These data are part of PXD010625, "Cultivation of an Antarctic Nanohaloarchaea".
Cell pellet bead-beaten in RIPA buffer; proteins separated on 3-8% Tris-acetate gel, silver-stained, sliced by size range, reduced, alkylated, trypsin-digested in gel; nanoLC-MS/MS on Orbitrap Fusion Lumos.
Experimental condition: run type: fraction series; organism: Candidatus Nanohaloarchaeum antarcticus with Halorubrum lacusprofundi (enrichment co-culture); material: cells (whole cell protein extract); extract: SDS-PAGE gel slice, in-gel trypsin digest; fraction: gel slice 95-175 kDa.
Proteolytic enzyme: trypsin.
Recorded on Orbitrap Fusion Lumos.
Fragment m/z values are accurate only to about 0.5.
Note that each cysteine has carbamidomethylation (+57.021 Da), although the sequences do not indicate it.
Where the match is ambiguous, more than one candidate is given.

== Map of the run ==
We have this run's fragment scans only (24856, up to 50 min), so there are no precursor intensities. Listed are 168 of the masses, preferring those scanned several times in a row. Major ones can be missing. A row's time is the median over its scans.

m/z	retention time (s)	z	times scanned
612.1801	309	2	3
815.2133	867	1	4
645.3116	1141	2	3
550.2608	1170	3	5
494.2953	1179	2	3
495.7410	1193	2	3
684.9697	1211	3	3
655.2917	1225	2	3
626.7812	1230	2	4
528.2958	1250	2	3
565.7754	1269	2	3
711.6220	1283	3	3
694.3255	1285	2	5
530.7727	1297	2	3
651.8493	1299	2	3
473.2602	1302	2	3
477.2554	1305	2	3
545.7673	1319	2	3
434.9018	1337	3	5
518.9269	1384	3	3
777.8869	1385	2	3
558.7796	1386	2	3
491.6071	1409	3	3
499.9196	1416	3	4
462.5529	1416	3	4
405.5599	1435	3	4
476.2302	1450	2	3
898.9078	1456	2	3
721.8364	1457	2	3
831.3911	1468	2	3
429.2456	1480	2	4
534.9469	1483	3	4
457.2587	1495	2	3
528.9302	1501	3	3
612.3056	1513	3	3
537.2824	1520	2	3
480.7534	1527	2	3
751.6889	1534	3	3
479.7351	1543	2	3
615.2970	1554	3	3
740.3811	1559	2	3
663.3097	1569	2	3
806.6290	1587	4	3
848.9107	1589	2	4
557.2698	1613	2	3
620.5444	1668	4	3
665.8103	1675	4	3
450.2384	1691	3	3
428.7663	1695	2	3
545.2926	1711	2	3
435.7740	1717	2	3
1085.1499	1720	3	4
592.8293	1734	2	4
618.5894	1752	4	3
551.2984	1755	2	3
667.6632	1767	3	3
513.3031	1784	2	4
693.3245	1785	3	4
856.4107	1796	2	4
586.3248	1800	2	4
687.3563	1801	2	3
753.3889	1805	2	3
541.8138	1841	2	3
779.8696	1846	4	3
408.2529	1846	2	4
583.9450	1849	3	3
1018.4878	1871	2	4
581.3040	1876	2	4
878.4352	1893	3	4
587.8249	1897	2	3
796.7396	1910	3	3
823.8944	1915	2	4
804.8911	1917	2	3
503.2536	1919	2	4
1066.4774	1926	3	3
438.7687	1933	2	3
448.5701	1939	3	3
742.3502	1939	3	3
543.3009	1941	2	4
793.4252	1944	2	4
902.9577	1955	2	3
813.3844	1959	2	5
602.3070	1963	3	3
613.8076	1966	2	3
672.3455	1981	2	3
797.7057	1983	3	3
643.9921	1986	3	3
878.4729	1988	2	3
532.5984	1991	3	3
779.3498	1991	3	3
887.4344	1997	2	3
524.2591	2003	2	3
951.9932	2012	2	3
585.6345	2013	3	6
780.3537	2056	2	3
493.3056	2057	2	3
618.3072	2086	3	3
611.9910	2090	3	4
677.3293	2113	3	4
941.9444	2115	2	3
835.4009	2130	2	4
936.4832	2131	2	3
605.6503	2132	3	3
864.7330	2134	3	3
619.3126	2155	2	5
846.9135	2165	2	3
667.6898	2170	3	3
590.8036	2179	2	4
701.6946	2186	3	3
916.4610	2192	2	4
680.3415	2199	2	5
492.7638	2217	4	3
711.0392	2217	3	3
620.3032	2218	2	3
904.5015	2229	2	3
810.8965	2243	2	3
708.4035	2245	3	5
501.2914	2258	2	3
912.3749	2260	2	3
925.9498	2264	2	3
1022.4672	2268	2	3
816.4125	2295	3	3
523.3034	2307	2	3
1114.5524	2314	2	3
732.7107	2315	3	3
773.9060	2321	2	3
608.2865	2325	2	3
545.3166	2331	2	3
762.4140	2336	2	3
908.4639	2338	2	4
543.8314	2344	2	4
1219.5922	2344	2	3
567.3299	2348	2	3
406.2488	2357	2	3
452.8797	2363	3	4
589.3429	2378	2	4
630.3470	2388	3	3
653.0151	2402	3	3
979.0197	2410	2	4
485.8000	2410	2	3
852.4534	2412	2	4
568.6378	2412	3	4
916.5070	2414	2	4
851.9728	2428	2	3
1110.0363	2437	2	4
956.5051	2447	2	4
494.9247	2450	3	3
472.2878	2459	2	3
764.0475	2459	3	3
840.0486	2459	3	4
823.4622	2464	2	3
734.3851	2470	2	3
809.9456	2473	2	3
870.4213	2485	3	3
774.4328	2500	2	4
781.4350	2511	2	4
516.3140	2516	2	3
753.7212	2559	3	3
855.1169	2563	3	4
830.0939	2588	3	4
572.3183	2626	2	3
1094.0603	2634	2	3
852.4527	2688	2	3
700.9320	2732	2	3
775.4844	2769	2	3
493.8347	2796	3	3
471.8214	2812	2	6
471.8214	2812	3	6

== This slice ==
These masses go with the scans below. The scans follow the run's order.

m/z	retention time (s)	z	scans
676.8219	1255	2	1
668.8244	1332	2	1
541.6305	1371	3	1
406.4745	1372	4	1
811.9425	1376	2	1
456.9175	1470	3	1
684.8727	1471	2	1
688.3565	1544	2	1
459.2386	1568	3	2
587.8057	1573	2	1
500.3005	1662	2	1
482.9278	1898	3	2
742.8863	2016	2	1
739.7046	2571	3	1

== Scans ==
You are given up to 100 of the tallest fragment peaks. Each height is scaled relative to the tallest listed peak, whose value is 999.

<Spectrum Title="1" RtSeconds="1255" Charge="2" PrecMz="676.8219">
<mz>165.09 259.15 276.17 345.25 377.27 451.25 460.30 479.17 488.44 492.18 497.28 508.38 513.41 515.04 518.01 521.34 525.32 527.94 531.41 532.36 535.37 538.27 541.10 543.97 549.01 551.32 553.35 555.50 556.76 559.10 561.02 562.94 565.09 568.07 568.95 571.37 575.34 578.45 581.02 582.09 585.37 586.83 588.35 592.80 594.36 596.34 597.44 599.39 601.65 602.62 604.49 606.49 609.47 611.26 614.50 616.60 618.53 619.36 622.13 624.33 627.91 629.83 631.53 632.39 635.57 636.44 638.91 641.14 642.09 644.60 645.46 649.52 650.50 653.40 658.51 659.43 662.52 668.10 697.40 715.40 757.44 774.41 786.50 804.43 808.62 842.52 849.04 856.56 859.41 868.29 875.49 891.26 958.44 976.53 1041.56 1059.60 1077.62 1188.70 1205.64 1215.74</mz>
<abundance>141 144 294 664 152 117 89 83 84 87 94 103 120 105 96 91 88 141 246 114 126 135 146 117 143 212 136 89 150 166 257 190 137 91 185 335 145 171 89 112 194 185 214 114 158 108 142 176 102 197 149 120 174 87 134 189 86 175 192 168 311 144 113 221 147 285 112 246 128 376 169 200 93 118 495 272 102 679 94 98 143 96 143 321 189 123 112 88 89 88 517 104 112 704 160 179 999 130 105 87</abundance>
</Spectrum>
Candidate: M(+15.99)QTTAESGSVPTK 0.99
What each peak is: 345.25 (y3), 531.41 (y5), 588.35 (y6), 804.43 (y8), 875.49 (y9), 976.53 (y10), 1077.62 (y11), 1205.64 (y12), 276.17 (b2), 377.27 (b3), 571.37 (y6-NH3), 1059.60 (y11-H2O), 259.15 (b2-NH3), 460.30 (b4-H2O), 668.10 (parent-H2O++), 532.36 (y5 iso1)

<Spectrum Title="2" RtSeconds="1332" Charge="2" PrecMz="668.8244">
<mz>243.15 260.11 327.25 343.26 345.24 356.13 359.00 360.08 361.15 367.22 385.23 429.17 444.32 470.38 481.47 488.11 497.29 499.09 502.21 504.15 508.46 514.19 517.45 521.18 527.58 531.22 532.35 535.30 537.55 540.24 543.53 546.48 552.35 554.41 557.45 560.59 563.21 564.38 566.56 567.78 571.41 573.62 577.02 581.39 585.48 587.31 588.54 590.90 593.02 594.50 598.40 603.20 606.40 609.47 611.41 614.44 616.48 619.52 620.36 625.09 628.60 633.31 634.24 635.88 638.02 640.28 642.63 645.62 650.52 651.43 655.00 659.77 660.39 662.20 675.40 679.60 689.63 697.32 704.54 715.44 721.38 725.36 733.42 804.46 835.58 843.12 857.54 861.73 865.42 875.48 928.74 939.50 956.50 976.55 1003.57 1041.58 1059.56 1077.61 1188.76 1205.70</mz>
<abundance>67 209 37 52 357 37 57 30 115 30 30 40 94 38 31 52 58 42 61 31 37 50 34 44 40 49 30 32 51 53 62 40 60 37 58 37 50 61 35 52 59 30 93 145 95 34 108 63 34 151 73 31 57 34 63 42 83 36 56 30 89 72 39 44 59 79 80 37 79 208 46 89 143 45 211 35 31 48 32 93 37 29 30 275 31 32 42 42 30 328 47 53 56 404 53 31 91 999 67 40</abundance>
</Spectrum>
Relative to scan 1, this peptide measures about 16.00 Da lighter. Shared peaks include that scan's y3, y6, y8, y9, y10, y11 and y12. Moved by the same mass: that scan's b2 to 260.11, b3 to 361.15.
Candidate: MQTTAESGSVPTK 0.99
What each peak is: 345.24 (y3), 444.32 (y4), 588.54 (y6), 675.40 (y7), 804.46 (y8), 875.48 (y9), 976.55 (y10), 1077.61 (y11), 1205.70 (y12), 260.11 (b2), 361.15 (b3), 327.25 (y3-H2O), 857.54 (y9-H2O), 1059.56 (y11-H2O), 594.50 (y12-H2O++), 243.15 (b2-NH3), 343.26 (b3-H2O), 721.38 (a7), 865.42 (a9), 659.77 (parent-H2O++)

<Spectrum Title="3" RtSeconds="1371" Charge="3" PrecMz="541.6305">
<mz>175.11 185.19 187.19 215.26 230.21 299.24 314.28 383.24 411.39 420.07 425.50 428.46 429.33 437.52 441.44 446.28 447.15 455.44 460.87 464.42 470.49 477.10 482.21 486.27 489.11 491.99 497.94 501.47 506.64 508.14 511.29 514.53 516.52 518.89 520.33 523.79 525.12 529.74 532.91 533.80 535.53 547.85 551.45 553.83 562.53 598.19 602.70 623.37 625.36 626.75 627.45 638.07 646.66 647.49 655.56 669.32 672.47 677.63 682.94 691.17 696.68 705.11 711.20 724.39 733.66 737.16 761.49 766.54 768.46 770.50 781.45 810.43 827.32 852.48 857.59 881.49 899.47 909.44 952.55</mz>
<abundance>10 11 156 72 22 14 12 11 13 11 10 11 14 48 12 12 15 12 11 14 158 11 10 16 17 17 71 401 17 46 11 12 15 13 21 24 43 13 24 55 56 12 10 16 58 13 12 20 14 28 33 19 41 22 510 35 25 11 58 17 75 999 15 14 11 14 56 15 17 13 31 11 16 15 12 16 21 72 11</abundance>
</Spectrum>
Candidate: TLVGEEHGKPFRPR 0.99
What each peak is: 672.47 (y5), 497.94 (y8++), 562.53 (y9++), 626.75 (y10++), 655.56 (y11++), 705.11 (y12++), 470.49 (y12+++), 761.49 (y13++), 508.14 (y13+++), 215.26 (b2), 525.12 (b10++), 187.19 (a2)

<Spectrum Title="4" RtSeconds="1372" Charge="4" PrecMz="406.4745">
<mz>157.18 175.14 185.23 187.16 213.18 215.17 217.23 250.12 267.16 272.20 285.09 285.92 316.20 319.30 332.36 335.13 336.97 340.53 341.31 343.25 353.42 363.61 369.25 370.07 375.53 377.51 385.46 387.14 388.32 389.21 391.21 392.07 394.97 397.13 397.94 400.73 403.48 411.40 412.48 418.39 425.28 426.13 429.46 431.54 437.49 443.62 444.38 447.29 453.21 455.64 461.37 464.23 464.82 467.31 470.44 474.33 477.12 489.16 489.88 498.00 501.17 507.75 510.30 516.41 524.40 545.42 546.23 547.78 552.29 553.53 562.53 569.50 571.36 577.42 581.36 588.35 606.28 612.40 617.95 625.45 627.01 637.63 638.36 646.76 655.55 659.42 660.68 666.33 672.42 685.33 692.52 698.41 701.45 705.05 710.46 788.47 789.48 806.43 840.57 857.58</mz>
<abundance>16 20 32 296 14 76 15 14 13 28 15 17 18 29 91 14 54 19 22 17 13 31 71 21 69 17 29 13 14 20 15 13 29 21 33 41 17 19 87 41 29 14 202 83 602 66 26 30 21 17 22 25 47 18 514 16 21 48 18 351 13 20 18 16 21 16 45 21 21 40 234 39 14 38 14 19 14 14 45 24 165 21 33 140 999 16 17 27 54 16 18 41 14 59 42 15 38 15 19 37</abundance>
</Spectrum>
Same neutral mass as scan 3, in a different charge state and at about the same time. The peaks in common include scan 3's b2, y5, y8++, y9++, y10++, y11++, y12++ and y12+++.
Candidate: TLVGEEHGKPFRPR 0.99
What each peak is: 272.20 (y2), 672.42 (y5), 857.58 (y7), 429.46 (y7++), 498.00 (y8++), 332.36 (y8+++), 562.53 (y9++), 627.01 (y10++), 655.55 (y11++), 437.49 (y11+++), 705.05 (y12++), 470.44 (y12+++), 215.17 (b2), 412.48 (b8++), 187.16 (a2), 646.76 (y11-H2O++ or y11-NH3++)

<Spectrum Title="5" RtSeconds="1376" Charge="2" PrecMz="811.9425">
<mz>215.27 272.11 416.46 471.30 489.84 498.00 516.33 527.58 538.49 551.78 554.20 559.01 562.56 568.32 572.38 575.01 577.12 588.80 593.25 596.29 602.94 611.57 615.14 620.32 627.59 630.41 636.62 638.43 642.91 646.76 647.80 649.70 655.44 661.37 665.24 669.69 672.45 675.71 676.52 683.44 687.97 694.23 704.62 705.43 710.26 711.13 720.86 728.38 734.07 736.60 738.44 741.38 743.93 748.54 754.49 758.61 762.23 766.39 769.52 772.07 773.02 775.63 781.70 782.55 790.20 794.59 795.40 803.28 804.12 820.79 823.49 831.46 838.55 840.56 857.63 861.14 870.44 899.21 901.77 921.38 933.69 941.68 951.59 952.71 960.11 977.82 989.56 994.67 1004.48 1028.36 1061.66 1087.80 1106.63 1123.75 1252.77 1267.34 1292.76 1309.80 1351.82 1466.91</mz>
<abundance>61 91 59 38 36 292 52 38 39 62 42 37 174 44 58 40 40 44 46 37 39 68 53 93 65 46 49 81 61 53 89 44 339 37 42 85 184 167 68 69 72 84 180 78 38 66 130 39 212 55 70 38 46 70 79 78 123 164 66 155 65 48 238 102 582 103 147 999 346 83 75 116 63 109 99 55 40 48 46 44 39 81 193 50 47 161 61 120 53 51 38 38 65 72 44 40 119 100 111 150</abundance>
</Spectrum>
Same neutral mass as scan 3, at another charge and at about the same time. Shared peaks include that scan's b2, y5, y8++, y9++ and y11++.
Candidate: TLVGEEHGKPFRPR 0.99
What each peak is: 272.11 (y2), 672.45 (y5), 857.63 (y7), 994.67 (y8), 498.00 (y8++), 1123.75 (y9), 562.56 (y9++), 1252.77 (y10), 1309.80 (y11), 655.44 (y11++), 215.27 (b2), 766.39 (b7), 823.49 (b8), 951.59 (b9), 1351.82 (b12), 840.56 (y7-NH3), 1106.63 (y9-NH3), 1292.76 (y11-NH3), 738.44 (a7), 803.28 (parent-H2O++), 952.71 (b9 iso1)

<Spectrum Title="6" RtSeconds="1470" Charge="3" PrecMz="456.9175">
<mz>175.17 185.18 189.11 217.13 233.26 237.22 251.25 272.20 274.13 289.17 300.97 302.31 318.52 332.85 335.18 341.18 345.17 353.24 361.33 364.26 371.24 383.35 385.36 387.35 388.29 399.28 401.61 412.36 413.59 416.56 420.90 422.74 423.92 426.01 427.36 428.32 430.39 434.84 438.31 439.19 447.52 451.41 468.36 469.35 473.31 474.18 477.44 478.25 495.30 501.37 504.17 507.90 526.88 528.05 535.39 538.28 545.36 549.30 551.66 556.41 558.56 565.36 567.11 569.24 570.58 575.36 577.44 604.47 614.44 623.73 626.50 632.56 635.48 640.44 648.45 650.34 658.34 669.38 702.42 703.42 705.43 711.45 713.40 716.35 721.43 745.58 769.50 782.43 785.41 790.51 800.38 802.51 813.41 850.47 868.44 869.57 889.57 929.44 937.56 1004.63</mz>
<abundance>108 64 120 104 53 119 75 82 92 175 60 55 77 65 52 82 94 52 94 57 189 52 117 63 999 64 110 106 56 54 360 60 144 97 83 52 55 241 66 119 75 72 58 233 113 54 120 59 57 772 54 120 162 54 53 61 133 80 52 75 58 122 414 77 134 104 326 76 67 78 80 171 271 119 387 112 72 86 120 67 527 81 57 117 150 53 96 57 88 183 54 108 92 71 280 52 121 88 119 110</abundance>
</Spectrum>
Candidate: VHKDSPGFIVNR 0.99
What each peak is: 175.17 (y1), 289.17 (y2), 388.29 (y3), 501.37 (y4), 251.25 (y4++), 648.45 (y5), 705.43 (y6), 353.24 (y6++), 802.51 (y7), 889.57 (y8), 1004.63 (y9), 567.11 (y10++), 635.48 (y11++), 237.22 (b2), 332.85 (b6++), 721.43 (b7), 361.33 (b7++), 868.44 (b8), 434.84 (b8++), 272.20 (y2-NH3), 371.24 (y3-NH3), 549.30 (b5-H2O), 850.47 (b8-H2O), 869.57 (b8 iso1)

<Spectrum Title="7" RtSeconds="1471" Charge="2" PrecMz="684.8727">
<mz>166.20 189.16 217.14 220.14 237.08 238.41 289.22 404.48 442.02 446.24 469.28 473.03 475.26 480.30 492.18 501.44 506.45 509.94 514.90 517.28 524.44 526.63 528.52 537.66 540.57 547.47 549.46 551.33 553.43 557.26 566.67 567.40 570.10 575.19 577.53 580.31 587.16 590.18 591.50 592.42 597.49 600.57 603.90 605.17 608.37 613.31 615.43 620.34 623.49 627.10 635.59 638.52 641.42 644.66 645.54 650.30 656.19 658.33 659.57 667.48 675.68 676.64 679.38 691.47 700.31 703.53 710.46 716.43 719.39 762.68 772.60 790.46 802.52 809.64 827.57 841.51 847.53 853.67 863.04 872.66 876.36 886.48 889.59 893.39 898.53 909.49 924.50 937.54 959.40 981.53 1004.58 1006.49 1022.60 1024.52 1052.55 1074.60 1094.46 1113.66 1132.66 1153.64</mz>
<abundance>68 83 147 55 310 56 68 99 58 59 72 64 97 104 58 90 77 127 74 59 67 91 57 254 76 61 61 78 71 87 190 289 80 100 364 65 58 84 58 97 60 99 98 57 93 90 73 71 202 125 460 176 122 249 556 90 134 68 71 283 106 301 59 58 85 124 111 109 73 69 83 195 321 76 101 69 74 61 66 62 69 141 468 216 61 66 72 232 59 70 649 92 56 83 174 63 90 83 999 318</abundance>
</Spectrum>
The same neutral mass as scan 6, in a different charge state and at about the same time. Recurring here: scan 6's b2, y2, y4, y7, y8, y9 and y11++.
Candidate: VHKDSPGFIVNR 0.99
What each peak is: 289.22 (y2), 501.44 (y4), 802.52 (y7), 889.59 (y8), 1004.58 (y9), 1132.66 (y10), 635.59 (y11++), 237.08 (b2), 480.30 (b4), 567.40 (b5), 981.53 (b9), 549.46 (b5-H2O)

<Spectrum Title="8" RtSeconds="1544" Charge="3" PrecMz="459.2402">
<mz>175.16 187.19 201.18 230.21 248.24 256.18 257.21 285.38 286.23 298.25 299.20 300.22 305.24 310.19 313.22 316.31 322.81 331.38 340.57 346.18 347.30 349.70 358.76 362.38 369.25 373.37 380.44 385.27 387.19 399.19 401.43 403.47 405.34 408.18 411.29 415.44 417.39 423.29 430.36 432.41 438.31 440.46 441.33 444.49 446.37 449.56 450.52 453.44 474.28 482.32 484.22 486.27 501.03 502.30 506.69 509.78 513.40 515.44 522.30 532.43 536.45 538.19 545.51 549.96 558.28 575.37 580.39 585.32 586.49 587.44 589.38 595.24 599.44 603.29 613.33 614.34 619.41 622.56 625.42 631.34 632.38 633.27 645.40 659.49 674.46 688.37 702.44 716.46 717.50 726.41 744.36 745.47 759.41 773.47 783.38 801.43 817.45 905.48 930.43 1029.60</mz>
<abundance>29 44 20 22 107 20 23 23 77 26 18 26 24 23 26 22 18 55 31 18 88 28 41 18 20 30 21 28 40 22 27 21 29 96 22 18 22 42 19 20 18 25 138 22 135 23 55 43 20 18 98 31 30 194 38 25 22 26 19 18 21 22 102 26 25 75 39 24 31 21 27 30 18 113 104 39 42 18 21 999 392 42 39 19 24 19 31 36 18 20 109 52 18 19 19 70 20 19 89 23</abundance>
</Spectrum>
Candidate: ERTDELGEVVTK 0.99
What each peak is: 248.24 (y2), 347.30 (y3), 446.37 (y4), 575.37 (y5), 286.23 (b2), 387.19 (b3), 502.30 (b4), 631.34 (b5), 744.36 (b6), 801.43 (b7), 930.43 (b8), 1029.60 (b9), 230.21 (y2-H2O), 484.22 (b4-H2O), 613.33 (b5-H2O), 726.41 (b6-H2O), 603.29 (a5)

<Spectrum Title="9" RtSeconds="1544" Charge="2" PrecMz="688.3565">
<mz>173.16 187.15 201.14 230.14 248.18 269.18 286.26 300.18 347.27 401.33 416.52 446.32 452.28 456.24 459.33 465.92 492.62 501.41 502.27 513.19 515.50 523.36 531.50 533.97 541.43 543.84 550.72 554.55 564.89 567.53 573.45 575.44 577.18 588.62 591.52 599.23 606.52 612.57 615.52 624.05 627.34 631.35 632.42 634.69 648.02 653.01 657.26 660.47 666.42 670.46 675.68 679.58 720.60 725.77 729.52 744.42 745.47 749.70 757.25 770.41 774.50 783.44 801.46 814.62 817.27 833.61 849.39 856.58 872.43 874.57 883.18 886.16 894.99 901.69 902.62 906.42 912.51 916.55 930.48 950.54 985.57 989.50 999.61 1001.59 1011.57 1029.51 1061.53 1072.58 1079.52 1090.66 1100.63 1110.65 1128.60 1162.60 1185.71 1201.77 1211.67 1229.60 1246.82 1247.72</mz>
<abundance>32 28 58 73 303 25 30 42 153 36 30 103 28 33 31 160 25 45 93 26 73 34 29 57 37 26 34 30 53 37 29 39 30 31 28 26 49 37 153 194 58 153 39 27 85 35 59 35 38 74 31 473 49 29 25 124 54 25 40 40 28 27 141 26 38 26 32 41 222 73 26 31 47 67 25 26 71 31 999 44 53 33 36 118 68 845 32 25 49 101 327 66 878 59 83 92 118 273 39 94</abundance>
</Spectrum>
The same neutral mass as scan 8, at another charge and at about the same time. Shared peaks include scan 8's b6, b7, b8, b9, y2, y3, y4 and y5.
Candidate: ERTDELGEVVTK 0.99
What each peak is: 248.18 (y2), 347.27 (y3), 446.32 (y4), 575.44 (y5), 874.57 (y8), 989.50 (y9), 1090.66 (y10), 624.05 (y11++), 286.26 (b2), 502.27 (b4), 631.35 (b5), 744.42 (b6), 801.46 (b7), 930.48 (b8), 465.92 (b8++), 1029.51 (b9), 1128.60 (b10), 1229.60 (b11), 230.14 (y2-H2O), 856.58 (y8-H2O), 1072.58 (y10-H2O), 269.18 (b2-NH3), 783.44 (b7-H2O), 912.51 (b8-H2O), 1011.57 (b9-H2O), 1110.65 (b10-H2O), 1211.67 (b11-H2O), 1001.59 (a9), 1100.63 (a10), 679.58 (parent-H2O++)

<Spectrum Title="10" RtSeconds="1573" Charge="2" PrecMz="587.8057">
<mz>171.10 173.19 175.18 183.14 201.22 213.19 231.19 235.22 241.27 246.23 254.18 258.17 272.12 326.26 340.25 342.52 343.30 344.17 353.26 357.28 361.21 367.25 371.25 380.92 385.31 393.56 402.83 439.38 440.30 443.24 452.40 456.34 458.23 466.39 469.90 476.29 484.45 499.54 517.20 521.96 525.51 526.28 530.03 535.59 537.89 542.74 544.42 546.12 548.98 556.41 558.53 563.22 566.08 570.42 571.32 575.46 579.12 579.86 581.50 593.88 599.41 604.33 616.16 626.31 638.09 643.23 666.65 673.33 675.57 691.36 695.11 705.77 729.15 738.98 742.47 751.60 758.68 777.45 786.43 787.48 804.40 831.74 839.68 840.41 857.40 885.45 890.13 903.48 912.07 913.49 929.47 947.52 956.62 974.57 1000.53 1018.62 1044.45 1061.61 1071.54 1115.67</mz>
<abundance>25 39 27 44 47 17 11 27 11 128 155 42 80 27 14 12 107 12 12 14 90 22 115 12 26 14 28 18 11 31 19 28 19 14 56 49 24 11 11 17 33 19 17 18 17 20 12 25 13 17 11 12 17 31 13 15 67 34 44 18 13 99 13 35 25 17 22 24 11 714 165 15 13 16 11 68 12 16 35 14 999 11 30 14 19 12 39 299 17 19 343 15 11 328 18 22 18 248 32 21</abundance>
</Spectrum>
Candidate: LSAVLSQDGER 0.99
What each peak is: 175.18 (y1), 361.21 (y3), 476.29 (y4), 604.33 (y5), 691.36 (y6), 804.40 (y7), 402.83 (y7++), 903.48 (y8), 974.57 (y9), 1061.61 (y10), 201.22 (b2), 272.12 (b3), 371.25 (b4), 484.45 (b5), 673.33 (y6-H2O), 786.43 (y7-H2O), 183.14 (b2-H2O), 254.18 (b3-H2O), 173.19 (a2), 343.30 (a4), 456.34 (a5), 787.48 (y7-H2O iso1)

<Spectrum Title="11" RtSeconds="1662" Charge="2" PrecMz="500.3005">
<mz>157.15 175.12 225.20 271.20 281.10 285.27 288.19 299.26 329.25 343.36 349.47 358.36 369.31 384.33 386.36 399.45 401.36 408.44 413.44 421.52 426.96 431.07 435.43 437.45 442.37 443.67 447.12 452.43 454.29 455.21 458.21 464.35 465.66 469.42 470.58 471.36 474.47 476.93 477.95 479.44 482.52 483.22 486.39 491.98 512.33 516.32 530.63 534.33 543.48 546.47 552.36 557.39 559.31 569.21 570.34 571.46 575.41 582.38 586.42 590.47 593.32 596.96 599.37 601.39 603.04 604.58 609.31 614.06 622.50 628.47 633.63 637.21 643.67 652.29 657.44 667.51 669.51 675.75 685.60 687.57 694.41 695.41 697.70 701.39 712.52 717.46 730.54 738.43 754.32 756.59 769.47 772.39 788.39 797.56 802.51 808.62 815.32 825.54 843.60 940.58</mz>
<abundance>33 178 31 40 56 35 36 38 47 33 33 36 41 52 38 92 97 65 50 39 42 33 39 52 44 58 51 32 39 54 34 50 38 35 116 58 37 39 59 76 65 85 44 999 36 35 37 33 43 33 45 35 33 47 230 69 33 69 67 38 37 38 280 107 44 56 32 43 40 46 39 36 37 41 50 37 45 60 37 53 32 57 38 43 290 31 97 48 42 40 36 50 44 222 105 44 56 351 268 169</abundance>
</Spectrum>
Candidate: RLEAELLR 0.98
What each peak is: 175.12 (y1), 288.19 (y2), 401.36 (y3), 601.39 (y5), 730.54 (y6), 843.60 (y7), 399.45 (b3), 599.37 (b5), 712.52 (b6), 825.54 (b7), 157.15 (y1-H2O), 384.33 (y3-NH3), 452.43 (b4-H2O), 582.38 (b5-NH3), 695.41 (b6-NH3), 797.56 (a7)

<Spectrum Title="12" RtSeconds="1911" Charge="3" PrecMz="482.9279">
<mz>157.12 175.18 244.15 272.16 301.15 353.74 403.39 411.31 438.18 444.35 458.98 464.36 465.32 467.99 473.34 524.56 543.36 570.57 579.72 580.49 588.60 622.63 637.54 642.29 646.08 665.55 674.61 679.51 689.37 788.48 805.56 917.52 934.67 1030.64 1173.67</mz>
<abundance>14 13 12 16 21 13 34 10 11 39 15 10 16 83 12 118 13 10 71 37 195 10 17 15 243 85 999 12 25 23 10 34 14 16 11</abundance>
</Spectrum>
Candidate: VGDQIEVFDRIR 0.99
What each peak is: 444.35 (y3), 403.39 (y6++), 467.99 (y7++), 524.56 (y8++), 588.60 (y9++), 646.08 (y10++), 674.61 (y11++), 272.16 (b3), 642.29 (b6), 689.37 (y5-NH3), 788.48 (y6-NH3), 917.52 (y7-NH3), 665.55 (y11-H2O++)

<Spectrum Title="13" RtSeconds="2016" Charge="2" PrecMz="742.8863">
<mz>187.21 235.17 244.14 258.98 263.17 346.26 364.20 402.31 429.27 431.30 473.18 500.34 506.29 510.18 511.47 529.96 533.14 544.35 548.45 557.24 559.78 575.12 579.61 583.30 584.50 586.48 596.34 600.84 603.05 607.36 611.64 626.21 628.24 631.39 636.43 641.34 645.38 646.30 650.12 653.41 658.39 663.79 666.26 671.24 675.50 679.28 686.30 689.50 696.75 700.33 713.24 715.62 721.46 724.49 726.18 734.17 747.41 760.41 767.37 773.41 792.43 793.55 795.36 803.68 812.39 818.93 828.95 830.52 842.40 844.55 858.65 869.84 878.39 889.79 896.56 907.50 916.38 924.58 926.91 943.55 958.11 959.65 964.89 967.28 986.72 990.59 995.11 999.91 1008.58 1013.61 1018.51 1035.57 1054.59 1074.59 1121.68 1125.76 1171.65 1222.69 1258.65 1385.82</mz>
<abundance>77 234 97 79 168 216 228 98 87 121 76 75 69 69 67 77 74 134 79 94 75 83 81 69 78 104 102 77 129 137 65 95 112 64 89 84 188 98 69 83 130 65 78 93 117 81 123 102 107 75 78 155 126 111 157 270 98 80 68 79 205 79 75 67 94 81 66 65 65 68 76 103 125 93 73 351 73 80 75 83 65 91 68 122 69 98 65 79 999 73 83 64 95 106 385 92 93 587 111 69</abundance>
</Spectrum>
Candidate: VYTITDFTAASAPK 0.99
What each peak is: 244.14 (y2), 402.31 (y4), 473.18 (y5), 544.35 (y6), 645.38 (y7), 792.43 (y8), 907.50 (y9), 1008.58 (y10), 1121.68 (y11), 1222.69 (y12), 1385.82 (y13), 263.17 (b2), 364.20 (b3), 346.26 (b3-H2O), 235.17 (a2), 734.17 (parent-H2O++), 646.30 (y7 iso1), 793.55 (y8 iso1)

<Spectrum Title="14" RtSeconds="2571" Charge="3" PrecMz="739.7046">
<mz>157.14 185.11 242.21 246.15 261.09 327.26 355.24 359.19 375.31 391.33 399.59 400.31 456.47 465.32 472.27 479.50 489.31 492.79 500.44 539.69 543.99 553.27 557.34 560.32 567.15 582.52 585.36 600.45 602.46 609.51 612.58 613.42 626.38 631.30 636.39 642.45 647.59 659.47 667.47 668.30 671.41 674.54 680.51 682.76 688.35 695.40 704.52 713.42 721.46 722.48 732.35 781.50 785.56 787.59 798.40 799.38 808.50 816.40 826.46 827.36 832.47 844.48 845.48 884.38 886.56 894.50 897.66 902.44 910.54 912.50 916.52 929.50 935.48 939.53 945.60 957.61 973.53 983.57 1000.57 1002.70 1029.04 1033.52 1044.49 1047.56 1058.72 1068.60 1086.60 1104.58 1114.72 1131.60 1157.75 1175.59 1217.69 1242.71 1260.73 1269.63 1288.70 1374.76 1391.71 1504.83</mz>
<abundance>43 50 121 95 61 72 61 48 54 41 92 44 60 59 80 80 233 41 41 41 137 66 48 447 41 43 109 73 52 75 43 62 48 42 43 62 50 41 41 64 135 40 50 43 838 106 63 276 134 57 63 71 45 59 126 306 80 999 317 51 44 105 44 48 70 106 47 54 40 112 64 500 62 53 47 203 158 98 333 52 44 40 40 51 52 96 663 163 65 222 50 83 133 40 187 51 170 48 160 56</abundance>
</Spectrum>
Candidate: IAGITEQIMEMALQQANEAR 0.99
What each peak is: 246.15 (y2), 375.31 (y3), 489.31 (y4), 560.32 (y5), 688.35 (y6), 816.40 (y7), 929.50 (y8), 465.32 (y8++), 1000.57 (y9), 1131.60 (y10), 1260.73 (y11), 1391.71 (y12), 1504.83 (y13), 185.11 (b2), 242.21 (b3), 355.24 (b4), 585.36 (b6), 713.42 (b7), 826.46 (b8), 957.61 (b9), 1086.60 (b10), 543.99 (b10++), 1217.69 (b11), 609.51 (b11++), 1288.70 (b12), 472.27 (y4-NH3), 671.41 (y6-NH3), 798.40 (y7-H2O), 799.38 (y7-NH3), 912.50 (y8-NH3), 983.57 (y9-NH3), 695.40 (b7-H2O), 939.53 (b9-H2O), 1068.60 (b10-H2O), 327.26 (a4), 827.36 (b8 iso1)

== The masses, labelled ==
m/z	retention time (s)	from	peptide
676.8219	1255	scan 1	M(+15.99)QTTAESGSVPTK
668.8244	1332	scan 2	MQTTAESGSVPTK
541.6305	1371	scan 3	TLVGEEHGKPFRPR
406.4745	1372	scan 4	TLVGEEHGKPFRPR
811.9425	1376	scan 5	TLVGEEHGKPFRPR
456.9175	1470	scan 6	VHKDSPGFIVNR
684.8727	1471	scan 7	VHKDSPGFIVNR
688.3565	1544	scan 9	ERTDELGEVVTK
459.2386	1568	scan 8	ERTDELGEVVTK
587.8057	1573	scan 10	LSAVLSQDGER
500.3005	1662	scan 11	RLEAELLR
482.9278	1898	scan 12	VGDQIEVFDRIR
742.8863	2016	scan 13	VYTITDFTAASAPK
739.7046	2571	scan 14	IAGITEQIMEMALQQANEAR